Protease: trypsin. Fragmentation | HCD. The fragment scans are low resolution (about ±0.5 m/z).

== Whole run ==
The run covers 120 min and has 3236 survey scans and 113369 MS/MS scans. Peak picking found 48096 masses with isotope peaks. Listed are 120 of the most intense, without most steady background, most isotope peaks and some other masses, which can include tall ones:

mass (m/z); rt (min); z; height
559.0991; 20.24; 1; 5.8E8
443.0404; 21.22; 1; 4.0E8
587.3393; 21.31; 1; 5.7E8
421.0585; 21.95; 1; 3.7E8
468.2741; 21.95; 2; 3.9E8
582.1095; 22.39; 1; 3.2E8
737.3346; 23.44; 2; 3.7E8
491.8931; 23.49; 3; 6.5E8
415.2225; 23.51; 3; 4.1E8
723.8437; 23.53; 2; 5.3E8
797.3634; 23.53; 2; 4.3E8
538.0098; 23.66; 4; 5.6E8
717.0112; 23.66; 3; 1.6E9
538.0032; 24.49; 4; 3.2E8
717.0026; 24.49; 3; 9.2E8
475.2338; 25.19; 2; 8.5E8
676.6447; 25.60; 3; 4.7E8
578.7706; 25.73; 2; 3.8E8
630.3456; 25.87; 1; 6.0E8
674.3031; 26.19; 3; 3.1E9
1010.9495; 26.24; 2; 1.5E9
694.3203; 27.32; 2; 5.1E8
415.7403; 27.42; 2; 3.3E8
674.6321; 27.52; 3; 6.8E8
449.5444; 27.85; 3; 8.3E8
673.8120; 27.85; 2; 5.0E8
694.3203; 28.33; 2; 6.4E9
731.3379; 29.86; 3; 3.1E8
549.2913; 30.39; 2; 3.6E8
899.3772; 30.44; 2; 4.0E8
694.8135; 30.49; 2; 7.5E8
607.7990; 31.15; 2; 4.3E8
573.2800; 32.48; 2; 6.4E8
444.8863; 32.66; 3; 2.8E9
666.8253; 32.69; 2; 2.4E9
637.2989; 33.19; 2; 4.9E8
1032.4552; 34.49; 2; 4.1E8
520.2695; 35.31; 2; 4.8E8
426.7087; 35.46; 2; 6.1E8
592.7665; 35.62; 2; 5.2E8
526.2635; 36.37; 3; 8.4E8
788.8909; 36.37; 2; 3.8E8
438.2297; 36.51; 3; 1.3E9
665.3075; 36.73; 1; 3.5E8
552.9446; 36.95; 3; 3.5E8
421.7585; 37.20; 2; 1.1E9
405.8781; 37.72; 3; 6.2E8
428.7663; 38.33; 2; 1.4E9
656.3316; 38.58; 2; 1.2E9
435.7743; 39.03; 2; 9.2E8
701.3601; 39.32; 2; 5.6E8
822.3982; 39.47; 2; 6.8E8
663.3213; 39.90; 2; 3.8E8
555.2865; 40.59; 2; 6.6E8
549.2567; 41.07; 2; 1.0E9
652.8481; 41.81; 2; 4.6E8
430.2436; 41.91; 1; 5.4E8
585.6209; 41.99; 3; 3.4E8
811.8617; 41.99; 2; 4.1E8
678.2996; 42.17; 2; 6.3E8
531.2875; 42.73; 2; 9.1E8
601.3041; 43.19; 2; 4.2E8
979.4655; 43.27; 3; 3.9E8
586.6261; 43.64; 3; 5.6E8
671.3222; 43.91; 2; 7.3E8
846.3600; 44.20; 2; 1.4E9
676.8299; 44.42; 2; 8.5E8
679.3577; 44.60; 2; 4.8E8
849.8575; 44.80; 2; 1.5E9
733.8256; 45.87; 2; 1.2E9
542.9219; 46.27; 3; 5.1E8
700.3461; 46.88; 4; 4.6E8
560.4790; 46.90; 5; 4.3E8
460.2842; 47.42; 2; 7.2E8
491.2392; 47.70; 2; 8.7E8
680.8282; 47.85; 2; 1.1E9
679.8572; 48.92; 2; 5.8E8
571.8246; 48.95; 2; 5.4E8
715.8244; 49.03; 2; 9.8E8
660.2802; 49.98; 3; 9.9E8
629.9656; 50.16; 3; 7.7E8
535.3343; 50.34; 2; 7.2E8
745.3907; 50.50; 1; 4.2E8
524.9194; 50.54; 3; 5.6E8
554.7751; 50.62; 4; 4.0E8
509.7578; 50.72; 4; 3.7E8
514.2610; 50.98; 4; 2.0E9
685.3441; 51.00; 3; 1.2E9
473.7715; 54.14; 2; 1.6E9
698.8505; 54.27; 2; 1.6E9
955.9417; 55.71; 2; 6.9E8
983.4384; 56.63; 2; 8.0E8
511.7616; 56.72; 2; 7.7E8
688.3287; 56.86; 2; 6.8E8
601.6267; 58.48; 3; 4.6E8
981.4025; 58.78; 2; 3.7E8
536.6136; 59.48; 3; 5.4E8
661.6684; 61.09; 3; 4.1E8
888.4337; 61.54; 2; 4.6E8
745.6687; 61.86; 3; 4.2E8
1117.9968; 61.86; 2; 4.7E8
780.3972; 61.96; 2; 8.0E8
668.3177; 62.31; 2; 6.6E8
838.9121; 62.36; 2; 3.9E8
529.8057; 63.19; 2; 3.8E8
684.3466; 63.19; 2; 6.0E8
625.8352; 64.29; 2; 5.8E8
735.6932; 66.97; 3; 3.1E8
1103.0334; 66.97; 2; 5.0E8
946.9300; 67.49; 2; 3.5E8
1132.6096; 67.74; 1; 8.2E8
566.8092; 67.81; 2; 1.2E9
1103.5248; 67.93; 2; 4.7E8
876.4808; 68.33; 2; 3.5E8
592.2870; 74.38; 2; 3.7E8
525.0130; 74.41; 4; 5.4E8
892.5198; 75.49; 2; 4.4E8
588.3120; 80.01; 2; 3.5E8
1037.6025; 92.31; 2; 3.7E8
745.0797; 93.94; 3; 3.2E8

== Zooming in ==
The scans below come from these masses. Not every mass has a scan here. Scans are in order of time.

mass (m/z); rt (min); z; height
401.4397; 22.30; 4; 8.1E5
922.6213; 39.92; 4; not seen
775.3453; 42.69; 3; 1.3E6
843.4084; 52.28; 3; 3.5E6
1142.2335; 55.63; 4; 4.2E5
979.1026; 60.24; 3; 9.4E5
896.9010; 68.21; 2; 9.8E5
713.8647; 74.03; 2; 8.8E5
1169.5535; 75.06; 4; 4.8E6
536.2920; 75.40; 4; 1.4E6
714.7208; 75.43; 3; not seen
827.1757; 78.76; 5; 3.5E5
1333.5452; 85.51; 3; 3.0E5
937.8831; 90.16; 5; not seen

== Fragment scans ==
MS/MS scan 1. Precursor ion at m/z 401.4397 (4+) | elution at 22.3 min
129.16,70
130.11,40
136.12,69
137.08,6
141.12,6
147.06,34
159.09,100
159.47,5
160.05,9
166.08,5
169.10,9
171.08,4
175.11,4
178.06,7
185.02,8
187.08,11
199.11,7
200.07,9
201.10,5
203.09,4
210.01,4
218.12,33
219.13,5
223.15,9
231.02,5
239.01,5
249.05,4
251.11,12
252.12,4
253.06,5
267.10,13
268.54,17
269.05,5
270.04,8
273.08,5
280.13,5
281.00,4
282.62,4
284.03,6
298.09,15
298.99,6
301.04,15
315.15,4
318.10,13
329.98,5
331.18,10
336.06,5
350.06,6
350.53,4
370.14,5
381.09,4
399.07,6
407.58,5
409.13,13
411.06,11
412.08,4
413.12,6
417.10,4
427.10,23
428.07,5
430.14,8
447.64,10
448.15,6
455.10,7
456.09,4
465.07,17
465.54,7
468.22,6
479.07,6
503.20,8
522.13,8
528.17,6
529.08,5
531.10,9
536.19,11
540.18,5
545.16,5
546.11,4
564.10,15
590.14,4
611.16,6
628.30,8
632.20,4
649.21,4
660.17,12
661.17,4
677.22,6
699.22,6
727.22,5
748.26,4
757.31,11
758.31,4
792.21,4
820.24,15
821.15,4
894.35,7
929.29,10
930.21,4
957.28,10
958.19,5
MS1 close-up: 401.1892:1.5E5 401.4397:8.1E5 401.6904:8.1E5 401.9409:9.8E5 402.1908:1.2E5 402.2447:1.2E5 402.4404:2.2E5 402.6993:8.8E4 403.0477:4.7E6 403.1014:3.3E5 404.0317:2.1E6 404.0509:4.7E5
Peptide matches:
1. KSVDDYHEC(+57.02)HLAK at M+1 99%
Peak annotations: 129.16 y1-H2O; 136.12 immonium Y; 147.06 y1; 218.12 y2; 298.09 b3-NH3; 757.31 y6; 331.18 y3; 447.64 y7^2; 200.07 y2-H2O; 628.30 y5; 894.35 y7; 468.22 y4; 545.16 b5; 315.15 b3; 758.31 y6 iso1

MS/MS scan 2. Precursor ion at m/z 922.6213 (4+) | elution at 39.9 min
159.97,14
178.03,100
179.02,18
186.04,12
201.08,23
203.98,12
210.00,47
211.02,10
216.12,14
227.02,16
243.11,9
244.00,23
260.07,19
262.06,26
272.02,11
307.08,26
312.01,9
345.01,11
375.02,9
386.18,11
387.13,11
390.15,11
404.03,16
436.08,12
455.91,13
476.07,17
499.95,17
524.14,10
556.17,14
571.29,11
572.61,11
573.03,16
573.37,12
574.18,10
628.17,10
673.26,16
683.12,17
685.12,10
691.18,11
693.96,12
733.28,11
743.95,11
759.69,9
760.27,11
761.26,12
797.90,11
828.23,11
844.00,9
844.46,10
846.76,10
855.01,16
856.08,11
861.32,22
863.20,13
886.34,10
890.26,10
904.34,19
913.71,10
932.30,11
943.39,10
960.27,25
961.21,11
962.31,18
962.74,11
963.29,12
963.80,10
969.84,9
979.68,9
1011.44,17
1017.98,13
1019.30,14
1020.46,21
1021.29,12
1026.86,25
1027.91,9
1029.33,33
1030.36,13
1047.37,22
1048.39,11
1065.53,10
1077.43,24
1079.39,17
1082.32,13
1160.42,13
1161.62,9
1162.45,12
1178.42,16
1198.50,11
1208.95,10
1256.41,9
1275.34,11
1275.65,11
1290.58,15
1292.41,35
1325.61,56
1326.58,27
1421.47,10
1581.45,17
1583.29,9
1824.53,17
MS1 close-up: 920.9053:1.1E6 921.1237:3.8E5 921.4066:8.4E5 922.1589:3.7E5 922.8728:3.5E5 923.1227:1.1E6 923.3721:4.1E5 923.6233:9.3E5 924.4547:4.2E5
Peptide matches:
1. KTC(+57.02)PEGSEASLDTC(+57.02)VDINEC(+57.02)ENTDTC(+57.02)QHEC(+57.02)K 99%
Peak annotations: 1292.41 y10; 1029.33 b10-H2O; 307.08 y2; 960.27 b9; 1026.86 y16^2; 1077.43 y8; 861.32 y6; 1047.37 b10; 962.31 y7; 1824.53 y14; 1581.45 y12; 673.26 b6; 573.03 y4; 1178.42 y9; 556.17 y4-NH3; 1160.42 b11; 1030.36 b10-H2O iso1; 436.08 y3; 932.30 b17^2 or a9; 961.21 b9 iso1; 1048.39 b10 iso1; 390.15 b3; 1275.34 b12 or y10-NH3; 760.27 b7; 1421.47 y11; 943.39 b9-NH3; 524.14 b10^2; 685.12 y16^3; 969.84 y15^2

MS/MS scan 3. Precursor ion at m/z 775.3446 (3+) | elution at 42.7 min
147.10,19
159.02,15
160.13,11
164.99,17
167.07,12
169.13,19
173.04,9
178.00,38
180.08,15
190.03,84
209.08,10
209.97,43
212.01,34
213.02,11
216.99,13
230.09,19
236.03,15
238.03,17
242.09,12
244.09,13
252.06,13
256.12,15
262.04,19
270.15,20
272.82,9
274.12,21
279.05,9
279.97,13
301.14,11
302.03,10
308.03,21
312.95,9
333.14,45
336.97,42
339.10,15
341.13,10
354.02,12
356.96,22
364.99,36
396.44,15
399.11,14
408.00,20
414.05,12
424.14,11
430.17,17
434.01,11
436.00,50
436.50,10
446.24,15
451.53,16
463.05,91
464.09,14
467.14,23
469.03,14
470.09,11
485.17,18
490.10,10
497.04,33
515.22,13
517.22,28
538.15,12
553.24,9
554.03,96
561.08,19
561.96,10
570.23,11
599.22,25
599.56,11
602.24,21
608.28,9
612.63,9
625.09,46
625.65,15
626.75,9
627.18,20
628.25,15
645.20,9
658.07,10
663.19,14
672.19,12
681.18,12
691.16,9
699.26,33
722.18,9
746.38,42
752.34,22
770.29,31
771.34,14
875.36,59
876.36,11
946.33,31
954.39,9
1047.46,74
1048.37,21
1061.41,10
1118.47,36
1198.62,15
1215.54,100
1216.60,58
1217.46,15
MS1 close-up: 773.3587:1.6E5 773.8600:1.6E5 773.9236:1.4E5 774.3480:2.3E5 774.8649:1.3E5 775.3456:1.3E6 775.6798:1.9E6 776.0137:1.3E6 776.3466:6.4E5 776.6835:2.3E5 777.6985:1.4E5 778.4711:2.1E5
Peptide matches:
1. (+42.01)-M(+15.99)M(+15.99)C(+57.02)GAPSATQPATAETQAIADK 99%
Peak annotations: 1215.54 y12; 554.03 b4; 190.03 b1; 1047.46 y10; 875.36 y8; 1216.60 y12 iso1; 625.09 b5; 333.14 y3; 336.97 b2; 746.38 y7; 1118.47 y11; 497.04 b3; 946.33 y9; 517.22 y5; 1048.37 y10 iso1; 147.10 y1; 262.04 y2; 446.24 y4; 469.03 a3; 244.09 y2-H2O; 672.19 y13^2; 876.36 y8 iso1; 722.18 b6; 608.28 y12^2; 645.20 y6

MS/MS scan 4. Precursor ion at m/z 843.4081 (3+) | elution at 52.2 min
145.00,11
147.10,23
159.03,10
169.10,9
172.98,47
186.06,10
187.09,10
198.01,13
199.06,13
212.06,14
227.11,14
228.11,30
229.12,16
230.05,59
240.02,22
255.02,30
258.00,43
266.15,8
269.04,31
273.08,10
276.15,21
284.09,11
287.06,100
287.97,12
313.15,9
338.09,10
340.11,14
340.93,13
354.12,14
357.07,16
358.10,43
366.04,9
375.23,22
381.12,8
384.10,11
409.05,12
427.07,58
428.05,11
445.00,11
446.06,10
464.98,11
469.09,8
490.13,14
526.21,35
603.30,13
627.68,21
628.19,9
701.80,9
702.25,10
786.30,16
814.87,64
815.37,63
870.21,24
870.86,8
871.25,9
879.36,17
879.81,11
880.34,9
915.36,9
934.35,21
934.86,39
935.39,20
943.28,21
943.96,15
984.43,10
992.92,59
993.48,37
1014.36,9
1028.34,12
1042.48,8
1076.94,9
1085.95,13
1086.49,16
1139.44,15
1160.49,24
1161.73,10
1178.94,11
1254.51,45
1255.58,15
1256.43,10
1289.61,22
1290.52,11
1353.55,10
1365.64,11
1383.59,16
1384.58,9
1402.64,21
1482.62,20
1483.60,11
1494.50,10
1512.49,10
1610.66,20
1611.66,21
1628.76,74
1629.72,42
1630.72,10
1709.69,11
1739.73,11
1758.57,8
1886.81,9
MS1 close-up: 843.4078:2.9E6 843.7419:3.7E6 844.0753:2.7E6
Peptide matches:
1. (+43.01)-EGGASVVQEPELEGSRQELDVEK 90%
Peak annotations: 287.06 b3; 1628.76 y14; 814.87 y14^2; 230.05 b2; 992.92 y17^2; 427.07 b5-H2O; 172.98 b1; 358.10 b4; 1629.72 y14 iso1; 526.21 b6-H2O; 269.04 b3-H2O; 1160.49 y10; 147.10 y1; 1289.61 y11; 375.23 y3; 276.15 y2; 1402.64 y12; 879.36 y15^2; 786.30 y22^3; 943.96 y16^2; 340.11 b4-H2O; 212.06 b2-H2O; 490.13 y4; 1085.95 y19^2; 603.30 y5; 428.05 b5-H2O iso1; 1290.52 y11 iso1; 145.00 a1; 445.00 b5; 701.80 y12^2; 1042.48 y18^2

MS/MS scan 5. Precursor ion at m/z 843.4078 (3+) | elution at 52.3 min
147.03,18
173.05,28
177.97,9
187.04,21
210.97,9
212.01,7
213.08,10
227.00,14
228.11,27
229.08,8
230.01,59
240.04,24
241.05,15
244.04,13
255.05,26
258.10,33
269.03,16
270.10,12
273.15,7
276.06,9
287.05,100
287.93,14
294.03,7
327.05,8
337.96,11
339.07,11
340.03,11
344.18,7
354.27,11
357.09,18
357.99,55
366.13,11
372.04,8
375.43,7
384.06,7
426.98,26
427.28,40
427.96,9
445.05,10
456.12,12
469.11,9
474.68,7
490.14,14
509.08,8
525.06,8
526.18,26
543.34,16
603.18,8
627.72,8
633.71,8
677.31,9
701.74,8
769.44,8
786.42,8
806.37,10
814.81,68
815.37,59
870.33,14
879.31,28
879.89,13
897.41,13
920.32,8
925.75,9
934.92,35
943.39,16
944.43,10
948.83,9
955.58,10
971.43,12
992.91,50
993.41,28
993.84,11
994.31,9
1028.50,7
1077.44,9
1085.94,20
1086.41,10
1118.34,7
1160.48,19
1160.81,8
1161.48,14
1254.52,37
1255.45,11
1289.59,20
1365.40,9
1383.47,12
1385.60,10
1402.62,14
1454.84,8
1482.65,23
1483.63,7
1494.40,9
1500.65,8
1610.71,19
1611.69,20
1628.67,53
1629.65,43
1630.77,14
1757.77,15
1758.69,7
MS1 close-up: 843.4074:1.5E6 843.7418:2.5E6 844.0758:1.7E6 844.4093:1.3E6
Same precursor as scan 4 and at about the same time. Recurring here: that scan's y11, y12, y12^2, y14, y14^2, y15^2, y17^2 and y19^2.
Peptide matches:
1. (+43.01)-EGGASVVQEPELEGSRQELDVEK 90%
Peak annotations: 287.05 b3; 814.81 y14^2; 230.01 b2; 357.99 b4; 1628.67 y14; 992.91 y17^2; 1629.65 y14 iso1; 934.92 y16-H2O^2 or y16-NH3^2; 258.10 y2-H2O; 173.05 b1; 879.31 y15^2; 526.18 b6-H2O; 1085.94 y19^2; 1289.59 y11; 1611.69 y14-H2O iso1; 1160.48 y10; 1610.71 y14-H2O; 147.03 y1; 269.03 b3-H2O; 943.39 y16^2; 1757.77 y15; 490.14 y4; 1402.62 y12; 445.05 b5; 1385.60 y12-NH3; 276.06 y2; 603.18 y5; 701.74 y12^2; 1758.69 y15 iso1

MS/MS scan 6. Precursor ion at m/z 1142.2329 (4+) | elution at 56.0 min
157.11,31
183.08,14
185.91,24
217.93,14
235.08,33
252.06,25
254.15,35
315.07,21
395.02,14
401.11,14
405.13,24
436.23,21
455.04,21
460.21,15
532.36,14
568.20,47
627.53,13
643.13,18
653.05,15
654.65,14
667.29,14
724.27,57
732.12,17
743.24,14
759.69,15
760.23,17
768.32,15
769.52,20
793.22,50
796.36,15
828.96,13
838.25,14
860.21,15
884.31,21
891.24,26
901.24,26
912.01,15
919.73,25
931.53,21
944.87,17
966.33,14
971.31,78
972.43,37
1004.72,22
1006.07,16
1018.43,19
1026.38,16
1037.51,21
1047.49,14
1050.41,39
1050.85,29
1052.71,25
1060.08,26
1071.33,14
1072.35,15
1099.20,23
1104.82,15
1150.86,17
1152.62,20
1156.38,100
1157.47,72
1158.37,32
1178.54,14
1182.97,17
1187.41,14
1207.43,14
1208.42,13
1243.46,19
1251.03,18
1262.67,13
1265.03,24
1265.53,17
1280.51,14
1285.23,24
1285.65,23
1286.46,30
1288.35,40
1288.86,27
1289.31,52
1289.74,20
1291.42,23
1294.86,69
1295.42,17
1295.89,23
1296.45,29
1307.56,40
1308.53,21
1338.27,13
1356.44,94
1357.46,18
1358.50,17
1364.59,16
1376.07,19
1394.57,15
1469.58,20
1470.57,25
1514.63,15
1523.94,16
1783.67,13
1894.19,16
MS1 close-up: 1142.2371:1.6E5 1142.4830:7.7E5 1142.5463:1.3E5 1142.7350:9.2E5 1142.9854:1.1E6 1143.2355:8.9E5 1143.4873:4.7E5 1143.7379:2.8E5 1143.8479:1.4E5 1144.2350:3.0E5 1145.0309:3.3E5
Peptide matches:
1. ALSM(+15.99)C(+57.02)PPSPLGC(+57.02)ELVKEPGC(+57.02)GC(+57.02)C(+57.02)M(+57.02)TC(+57.02)ALAEGQSC(+57.02)GVYTER 25%
2. ALSM(+15.99)C(+57.02)PPSPLGC(+57.02)E(+57.02)LVKEPGC(+57.02)GC(+57.02)C(+57.02)MTC(+57.02)ALAEGQSC(+57.02)GVYTER 5%
3. ALSM(+15.99)C(+57.02)PPSPLGC(+57.02)ELVKE(+57.02)PGC(+57.02)GC(+57.02)C(+57.02)MTC(+57.02)ALAEGQSC(+57.02)GVYTER 5%
The site of the modification is ambiguous.
Peak annotations (first sequence): 1156.38 y10; 1356.44 y12; 971.31 y8; 1157.47 y10 iso1; 724.27 y6; 1289.31 b23^2; 568.20 y4; 972.43 y8 iso1; 254.15 b3-H2O; 157.11 a2 or y1-H2O; 1050.85 y27^3; 405.13 y3; 884.31 y7; 1469.58 y13; 1357.46 y12 iso1; 860.21 b8; 667.29 y5; 401.11 b4-H2O; 1783.67 y16-H2O

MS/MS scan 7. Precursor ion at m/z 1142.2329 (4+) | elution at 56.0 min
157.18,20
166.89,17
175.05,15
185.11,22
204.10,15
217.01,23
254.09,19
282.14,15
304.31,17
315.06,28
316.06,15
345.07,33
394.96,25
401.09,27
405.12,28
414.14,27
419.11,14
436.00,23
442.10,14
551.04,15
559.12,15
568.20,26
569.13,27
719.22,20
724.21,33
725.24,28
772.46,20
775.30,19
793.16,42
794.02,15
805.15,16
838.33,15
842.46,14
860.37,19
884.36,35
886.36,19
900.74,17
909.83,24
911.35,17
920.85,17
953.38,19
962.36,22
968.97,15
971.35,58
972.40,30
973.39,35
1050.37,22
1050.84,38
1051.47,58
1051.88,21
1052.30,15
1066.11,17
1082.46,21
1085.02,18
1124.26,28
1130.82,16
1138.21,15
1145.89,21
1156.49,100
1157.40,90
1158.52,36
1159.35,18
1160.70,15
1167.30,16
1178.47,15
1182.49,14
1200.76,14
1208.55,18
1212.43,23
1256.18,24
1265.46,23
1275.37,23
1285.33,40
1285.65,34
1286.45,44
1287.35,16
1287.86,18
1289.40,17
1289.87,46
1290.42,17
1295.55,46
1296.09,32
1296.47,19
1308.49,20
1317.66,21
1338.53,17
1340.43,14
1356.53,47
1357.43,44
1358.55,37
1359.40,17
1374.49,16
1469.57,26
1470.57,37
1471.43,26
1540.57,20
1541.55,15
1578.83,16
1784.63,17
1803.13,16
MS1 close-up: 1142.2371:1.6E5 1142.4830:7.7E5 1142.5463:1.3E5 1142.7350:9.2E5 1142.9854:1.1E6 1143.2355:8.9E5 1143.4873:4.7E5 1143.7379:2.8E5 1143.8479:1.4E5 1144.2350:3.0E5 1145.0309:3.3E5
Peptide matches: unknown

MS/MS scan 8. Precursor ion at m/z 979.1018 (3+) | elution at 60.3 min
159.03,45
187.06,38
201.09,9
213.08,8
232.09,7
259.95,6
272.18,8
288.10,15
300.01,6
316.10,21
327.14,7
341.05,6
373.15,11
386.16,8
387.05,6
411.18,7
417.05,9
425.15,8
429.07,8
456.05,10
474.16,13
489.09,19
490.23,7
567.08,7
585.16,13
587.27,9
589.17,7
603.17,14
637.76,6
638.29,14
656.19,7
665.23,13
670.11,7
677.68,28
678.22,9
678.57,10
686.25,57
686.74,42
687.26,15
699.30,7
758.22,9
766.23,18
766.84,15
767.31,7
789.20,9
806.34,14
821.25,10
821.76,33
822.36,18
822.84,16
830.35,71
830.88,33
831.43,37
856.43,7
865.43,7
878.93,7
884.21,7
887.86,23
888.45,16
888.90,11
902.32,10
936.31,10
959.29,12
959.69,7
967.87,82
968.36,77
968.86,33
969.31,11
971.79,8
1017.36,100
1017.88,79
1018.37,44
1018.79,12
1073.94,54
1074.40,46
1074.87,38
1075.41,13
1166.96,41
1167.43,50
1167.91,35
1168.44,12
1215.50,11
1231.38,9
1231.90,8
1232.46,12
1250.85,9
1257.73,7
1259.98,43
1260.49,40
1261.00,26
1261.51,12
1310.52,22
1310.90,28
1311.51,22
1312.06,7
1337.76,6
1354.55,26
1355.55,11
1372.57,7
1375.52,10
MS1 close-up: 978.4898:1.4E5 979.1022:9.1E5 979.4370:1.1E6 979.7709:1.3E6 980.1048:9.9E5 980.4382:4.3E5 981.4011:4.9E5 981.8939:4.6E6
Peptide matches:
1. DAETGEWLVC(+57.02)DQC(+57.02)PPGTFVQRPC(+57.02)GR 99%
Peak annotations: 1017.36 y17^2; 967.87 y16^2; 830.35 y14^2; 686.25 y12^2; 1073.94 y18^2; 1167.43 y19^2; 159.03 immonium W; 1259.98 y21^2; 187.06 b2; 1310.90 y22^2; 887.86 y15^2; 316.10 b3; 489.09 y4; 766.23 y13^2; 288.10 a3; 603.17 b6; 585.16 b6-H2O; 474.16 b5; 1375.52 y23^2; 902.32 b8; 417.05 b4; 789.20 b7; 1231.90 y20^2; 1257.73 y11-NH3; 232.09 y2; 878.93 y15-H2O^2; 490.23 y4 iso1; 637.76 y11^2

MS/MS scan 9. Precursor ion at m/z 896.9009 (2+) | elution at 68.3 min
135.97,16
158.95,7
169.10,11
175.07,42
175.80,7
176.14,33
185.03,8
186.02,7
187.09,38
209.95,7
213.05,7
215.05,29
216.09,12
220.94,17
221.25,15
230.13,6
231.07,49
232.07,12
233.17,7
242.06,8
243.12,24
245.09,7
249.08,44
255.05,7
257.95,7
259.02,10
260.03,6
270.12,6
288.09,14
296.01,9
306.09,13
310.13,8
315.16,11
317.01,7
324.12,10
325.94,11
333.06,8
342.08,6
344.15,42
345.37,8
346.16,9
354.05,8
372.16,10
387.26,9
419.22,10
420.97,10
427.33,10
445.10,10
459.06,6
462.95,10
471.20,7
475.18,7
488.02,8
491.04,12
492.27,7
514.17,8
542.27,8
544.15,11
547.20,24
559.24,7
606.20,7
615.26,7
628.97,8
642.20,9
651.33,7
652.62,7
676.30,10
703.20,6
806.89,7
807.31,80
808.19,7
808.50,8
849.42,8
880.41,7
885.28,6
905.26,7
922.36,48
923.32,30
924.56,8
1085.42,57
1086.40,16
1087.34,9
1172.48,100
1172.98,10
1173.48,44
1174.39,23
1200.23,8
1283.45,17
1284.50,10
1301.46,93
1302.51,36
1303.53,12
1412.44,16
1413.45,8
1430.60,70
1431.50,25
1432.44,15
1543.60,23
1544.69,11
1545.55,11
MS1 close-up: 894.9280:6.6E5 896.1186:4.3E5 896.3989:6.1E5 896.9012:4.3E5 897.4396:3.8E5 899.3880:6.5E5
Peptide matches:
1. FTLEESYDMEC(+57.02)VLR at M+1 99%
Peak annotations: 1172.48 y9; 1301.46 y10; 807.31 y6; 1430.60 y11; 1085.42 y8; 231.07 b2-H2O; 922.36 y7; 249.08 b2; 344.15 b3-H2O; 175.07 y1; 1302.51 y10 iso1; 923.32 y7 iso1; 1431.50 y11 iso1; 547.20 y4; 1543.60 y12; 220.94 a2; 1283.45 y10-H2O; 135.97 immonium Y; 1086.40 y8 iso1; 288.09 y2; 1544.69 y12 iso1; 676.30 y5; 387.26 y3; 808.19 y6 iso1; 905.26 y7-NH3; 651.33 y10^2; 270.12 y2-H2O

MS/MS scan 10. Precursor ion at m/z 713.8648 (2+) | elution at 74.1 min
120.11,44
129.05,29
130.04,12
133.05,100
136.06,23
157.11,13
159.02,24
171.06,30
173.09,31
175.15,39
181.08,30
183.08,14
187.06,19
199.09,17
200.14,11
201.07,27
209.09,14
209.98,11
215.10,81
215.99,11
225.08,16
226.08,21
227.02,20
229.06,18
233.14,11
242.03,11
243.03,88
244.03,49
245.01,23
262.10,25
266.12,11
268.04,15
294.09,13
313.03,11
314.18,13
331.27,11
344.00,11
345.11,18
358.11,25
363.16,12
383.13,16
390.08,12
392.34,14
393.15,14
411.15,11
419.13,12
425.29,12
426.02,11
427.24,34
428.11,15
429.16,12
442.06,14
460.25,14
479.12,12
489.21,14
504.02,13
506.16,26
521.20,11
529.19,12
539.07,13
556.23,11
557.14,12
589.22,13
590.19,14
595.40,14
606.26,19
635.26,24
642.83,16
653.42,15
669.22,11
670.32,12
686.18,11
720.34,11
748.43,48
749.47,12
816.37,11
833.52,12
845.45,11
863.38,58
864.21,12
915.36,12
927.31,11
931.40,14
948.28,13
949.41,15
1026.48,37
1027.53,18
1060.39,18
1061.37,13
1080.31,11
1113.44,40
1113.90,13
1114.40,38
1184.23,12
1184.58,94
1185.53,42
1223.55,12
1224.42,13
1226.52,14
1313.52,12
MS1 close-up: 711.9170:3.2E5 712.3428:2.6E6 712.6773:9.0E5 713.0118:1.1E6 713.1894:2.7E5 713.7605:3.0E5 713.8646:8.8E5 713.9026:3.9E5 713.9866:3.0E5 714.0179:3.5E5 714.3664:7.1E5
Peptide matches:
1. LEASYDLEAFLR 99%
Peak annotations: 1184.58 y10; 243.03 b2; 215.10 a2; 863.38 y7; 748.43 y6; 120.11 immonium F; 1185.53 y10 iso1; 1113.44 y9; 175.15 y1; 1026.48 y8; 506.16 y4; 635.26 y5; 136.06 immonium Y; 1027.53 y8 iso1; 383.13 b4-H2O; 225.08 b2-H2O; 489.21 y4-NH3; 314.18 b3; 1313.52 y11; 749.47 y6 iso1; 864.21 y7 iso1

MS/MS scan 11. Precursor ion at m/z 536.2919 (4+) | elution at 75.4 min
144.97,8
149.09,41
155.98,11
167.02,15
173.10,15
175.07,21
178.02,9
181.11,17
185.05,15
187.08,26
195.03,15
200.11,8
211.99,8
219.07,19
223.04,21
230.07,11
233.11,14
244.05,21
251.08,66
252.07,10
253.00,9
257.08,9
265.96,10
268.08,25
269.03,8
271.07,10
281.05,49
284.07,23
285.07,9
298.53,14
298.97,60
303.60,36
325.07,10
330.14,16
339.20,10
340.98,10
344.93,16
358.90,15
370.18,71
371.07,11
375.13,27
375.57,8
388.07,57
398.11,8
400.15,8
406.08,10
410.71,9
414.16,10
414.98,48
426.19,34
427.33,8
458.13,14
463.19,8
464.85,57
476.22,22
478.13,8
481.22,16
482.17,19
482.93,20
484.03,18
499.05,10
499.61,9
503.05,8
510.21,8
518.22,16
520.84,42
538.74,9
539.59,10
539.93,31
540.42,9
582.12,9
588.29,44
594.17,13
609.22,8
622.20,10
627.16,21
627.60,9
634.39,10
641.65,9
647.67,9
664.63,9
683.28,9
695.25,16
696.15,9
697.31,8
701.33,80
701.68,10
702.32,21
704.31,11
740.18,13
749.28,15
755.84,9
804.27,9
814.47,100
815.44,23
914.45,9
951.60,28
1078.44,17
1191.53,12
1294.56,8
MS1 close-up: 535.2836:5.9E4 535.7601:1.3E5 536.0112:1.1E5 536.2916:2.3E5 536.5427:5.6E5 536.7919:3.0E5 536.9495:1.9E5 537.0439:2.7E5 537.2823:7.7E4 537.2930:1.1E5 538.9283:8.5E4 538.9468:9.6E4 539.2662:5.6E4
Peptide matches:
1. HLHFVDVDDLHIITQALR 99%
Peak annotations: 814.47 y7; 701.33 y6; 370.18 b3-H2O; 251.08 b2; 388.07 b3; 588.29 y5; 539.93 b9^2; 951.60 y8; 375.13 b6^2; 268.08 b4^2; 815.44 y7 iso1; 476.22 y8^2; 175.07 y1; 482.17 b8^2; 1078.44 b9; 749.28 b6; 233.11 b2-H2O; 1191.53 b10; 371.07 b3-H2O iso1; 634.39 b5; 1294.56 y11

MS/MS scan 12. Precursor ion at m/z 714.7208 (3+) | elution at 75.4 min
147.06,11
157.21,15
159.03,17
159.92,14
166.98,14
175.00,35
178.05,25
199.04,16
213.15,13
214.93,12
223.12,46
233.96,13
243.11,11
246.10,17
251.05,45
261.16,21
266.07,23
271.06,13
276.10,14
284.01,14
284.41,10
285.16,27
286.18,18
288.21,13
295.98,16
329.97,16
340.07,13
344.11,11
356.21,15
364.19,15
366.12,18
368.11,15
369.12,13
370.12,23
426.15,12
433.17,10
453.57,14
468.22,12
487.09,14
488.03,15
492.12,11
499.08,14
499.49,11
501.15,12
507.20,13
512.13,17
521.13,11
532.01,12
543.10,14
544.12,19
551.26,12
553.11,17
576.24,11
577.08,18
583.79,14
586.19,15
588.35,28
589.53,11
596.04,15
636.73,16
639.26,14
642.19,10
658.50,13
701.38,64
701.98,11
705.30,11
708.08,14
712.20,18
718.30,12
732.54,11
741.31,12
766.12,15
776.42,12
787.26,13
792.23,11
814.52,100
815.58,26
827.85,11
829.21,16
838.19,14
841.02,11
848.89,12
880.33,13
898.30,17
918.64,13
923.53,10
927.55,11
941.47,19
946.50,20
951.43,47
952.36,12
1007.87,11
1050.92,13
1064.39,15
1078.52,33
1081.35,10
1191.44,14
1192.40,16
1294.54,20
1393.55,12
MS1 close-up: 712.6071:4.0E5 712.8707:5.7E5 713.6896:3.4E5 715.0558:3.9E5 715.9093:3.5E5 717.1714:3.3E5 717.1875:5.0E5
Same neutral mass as scan 11, in a different charge state and at about the same time. The peaks in common include scan 11's b9, b10, y1, y5, y6, y7, y8 and y11.
Peptide matches:
1. HLHFVDVDDLHIITQALR 99%
Peak annotations: 814.52 y7; 701.38 y6; 951.43 y8; 223.12 a2; 251.05 b2; 175.00 y1; 1078.52 b9; 588.35 y5; 815.58 y7 iso1; 370.12 b3-H2O; 1294.54 y11; 946.50 y16^2; 1191.44 b10; 487.09 y4; 288.21 y2; 952.36 y8 iso1; 589.53 y5 iso1

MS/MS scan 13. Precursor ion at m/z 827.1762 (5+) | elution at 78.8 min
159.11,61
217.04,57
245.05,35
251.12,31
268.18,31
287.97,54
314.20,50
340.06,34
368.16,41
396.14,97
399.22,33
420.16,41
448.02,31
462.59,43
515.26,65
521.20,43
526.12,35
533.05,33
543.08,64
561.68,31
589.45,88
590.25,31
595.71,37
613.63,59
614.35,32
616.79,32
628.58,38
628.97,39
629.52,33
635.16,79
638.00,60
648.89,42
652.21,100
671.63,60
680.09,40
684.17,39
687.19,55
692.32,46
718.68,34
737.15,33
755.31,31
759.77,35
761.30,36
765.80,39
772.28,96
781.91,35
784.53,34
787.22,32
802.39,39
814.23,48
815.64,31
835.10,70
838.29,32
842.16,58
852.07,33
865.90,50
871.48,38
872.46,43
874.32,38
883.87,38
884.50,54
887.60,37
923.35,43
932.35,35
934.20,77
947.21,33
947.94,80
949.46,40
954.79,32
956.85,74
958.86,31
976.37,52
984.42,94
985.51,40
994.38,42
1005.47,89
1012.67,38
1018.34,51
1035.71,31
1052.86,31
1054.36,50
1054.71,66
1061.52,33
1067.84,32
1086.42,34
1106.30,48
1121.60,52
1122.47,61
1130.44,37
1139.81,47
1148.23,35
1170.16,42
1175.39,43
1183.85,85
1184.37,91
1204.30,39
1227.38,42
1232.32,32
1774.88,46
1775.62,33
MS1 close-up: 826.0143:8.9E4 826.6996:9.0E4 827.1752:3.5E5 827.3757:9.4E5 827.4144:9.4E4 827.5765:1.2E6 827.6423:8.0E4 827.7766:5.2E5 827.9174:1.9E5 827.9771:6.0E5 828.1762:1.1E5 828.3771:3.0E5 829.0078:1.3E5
Peptide matches:
1. (-17.03)-QFHFHWGSTDDC(+57.02)GSEHLVDGAPFSAELHLVHWNSTK 99%
Peak annotations: 396.14 b3; 772.28 y6; 984.42 y8; 1184.37 b21^2; 635.16 y5; 1054.71 y19^2; 543.08 b4; 159.11 immonium W; 1121.60 y9; 923.35 b7; 368.16 a3; 680.09 b5; 985.51 y8 iso1; 871.48 y7; 1148.23 b20^2; 1232.32 b22^2

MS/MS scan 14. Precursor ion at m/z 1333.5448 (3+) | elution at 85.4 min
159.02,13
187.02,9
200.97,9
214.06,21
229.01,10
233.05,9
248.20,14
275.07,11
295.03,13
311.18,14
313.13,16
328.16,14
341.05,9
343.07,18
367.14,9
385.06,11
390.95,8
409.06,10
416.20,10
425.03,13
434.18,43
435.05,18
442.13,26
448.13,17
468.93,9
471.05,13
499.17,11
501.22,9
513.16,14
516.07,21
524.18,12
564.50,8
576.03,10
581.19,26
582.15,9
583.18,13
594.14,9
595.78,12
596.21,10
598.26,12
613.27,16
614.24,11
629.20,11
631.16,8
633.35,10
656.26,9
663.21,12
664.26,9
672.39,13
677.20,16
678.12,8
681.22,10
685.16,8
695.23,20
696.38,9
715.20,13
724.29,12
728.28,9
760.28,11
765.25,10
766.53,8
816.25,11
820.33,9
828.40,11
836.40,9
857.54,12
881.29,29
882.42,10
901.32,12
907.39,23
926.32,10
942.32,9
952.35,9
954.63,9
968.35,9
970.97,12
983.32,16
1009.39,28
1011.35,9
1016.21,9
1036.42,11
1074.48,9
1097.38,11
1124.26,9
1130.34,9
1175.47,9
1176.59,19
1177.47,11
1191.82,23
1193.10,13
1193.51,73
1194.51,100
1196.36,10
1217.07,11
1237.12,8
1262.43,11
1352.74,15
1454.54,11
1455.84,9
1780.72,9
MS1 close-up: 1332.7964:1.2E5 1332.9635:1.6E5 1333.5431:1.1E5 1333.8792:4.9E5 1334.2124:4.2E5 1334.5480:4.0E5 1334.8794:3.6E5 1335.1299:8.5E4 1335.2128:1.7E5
Peptide matches:
1. VNVEVSAEDMLTC(+57.02)C(+57.02)GSEC(+57.02)GDGC(+57.02)NGGFPSGAWNFWTK 90%
Peak annotations: 1193.51 y10; 434.18 y3; 881.29 y6; 1009.39 y8; 442.13 b4; 581.19 y4; 214.06 b2; 695.23 y5; 313.13 b3; 248.20 y2; 159.02 immonium W; 524.18 b5-NH3; 1454.54 y13; 828.40 b8; 416.20 y3-H2O; 926.32 b9-NH3; 882.42 y6 iso1; 952.35 y7; 1175.47 y10-H2O; 1074.48 b10; 582.15 y4 iso1; 696.38 y5 iso1

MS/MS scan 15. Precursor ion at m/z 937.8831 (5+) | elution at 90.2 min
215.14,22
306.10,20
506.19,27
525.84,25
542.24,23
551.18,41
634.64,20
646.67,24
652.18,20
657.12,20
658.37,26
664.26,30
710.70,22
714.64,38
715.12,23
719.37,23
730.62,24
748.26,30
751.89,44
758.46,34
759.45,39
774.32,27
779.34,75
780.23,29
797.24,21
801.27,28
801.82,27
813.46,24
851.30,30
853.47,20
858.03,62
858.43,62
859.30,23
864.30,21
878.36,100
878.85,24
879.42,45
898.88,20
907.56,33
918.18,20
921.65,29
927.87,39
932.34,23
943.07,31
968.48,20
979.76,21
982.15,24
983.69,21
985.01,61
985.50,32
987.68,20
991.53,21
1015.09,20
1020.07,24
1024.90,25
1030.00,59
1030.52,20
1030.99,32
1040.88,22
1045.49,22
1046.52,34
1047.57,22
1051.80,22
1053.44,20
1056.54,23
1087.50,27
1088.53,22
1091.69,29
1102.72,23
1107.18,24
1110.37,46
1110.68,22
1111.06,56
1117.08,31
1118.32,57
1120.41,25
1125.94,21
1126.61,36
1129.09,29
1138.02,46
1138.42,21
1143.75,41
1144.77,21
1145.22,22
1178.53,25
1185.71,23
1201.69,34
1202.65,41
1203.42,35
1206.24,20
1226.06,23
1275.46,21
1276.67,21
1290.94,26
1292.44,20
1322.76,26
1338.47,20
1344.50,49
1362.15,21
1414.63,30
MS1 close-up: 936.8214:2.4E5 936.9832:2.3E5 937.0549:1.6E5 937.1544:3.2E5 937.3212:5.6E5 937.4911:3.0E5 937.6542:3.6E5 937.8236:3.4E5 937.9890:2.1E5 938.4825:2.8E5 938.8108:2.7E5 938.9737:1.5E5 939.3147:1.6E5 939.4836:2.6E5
Peptide matches: no reliable match

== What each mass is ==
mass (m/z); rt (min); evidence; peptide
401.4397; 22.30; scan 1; KSVDDYHEC(+57.02)HLAK at M+1
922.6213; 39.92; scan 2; KTC(+57.02)PEGSEASLDTC(+57.02)VDINEC(+57.02)ENTDTC(+57.02)QHEC(+57.02)K
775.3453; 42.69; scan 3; (+42.01)-M(+15.99)M(+15.99)C(+57.02)GAPSATQPATAETQAIADK
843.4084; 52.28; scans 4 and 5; (+43.01)-EGGASVVQEPELEGSRQELDVEK
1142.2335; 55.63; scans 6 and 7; ALSM(+15.99)C(+57.02)PPSPLGC(+57.02)ELVKEPGC(+57.02)GC(+57.02)C(+57.02)M(+57.02)TC(+57.02)ALAEGQSC(+57.02)GVYTER (only a guess)
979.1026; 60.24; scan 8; DAETGEWLVC(+57.02)DQC(+57.02)PPGTFVQRPC(+57.02)GR
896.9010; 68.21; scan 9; FTLEESYDMEC(+57.02)VLR at M+1
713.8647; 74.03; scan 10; LEASYDLEAFLR
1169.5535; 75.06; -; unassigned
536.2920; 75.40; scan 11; HLHFVDVDDLHIITQALR
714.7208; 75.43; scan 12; HLHFVDVDDLHIITQALR
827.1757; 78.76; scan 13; (-17.03)-QFHFHWGSTDDC(+57.02)GSEHLVDGAPFSAELHLVHWNSTK
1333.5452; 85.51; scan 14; VNVEVSAEDMLTC(+57.02)C(+57.02)GSEC(+57.02)GDGC(+57.02)NGGFPSGAWNFWTK
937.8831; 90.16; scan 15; unassigned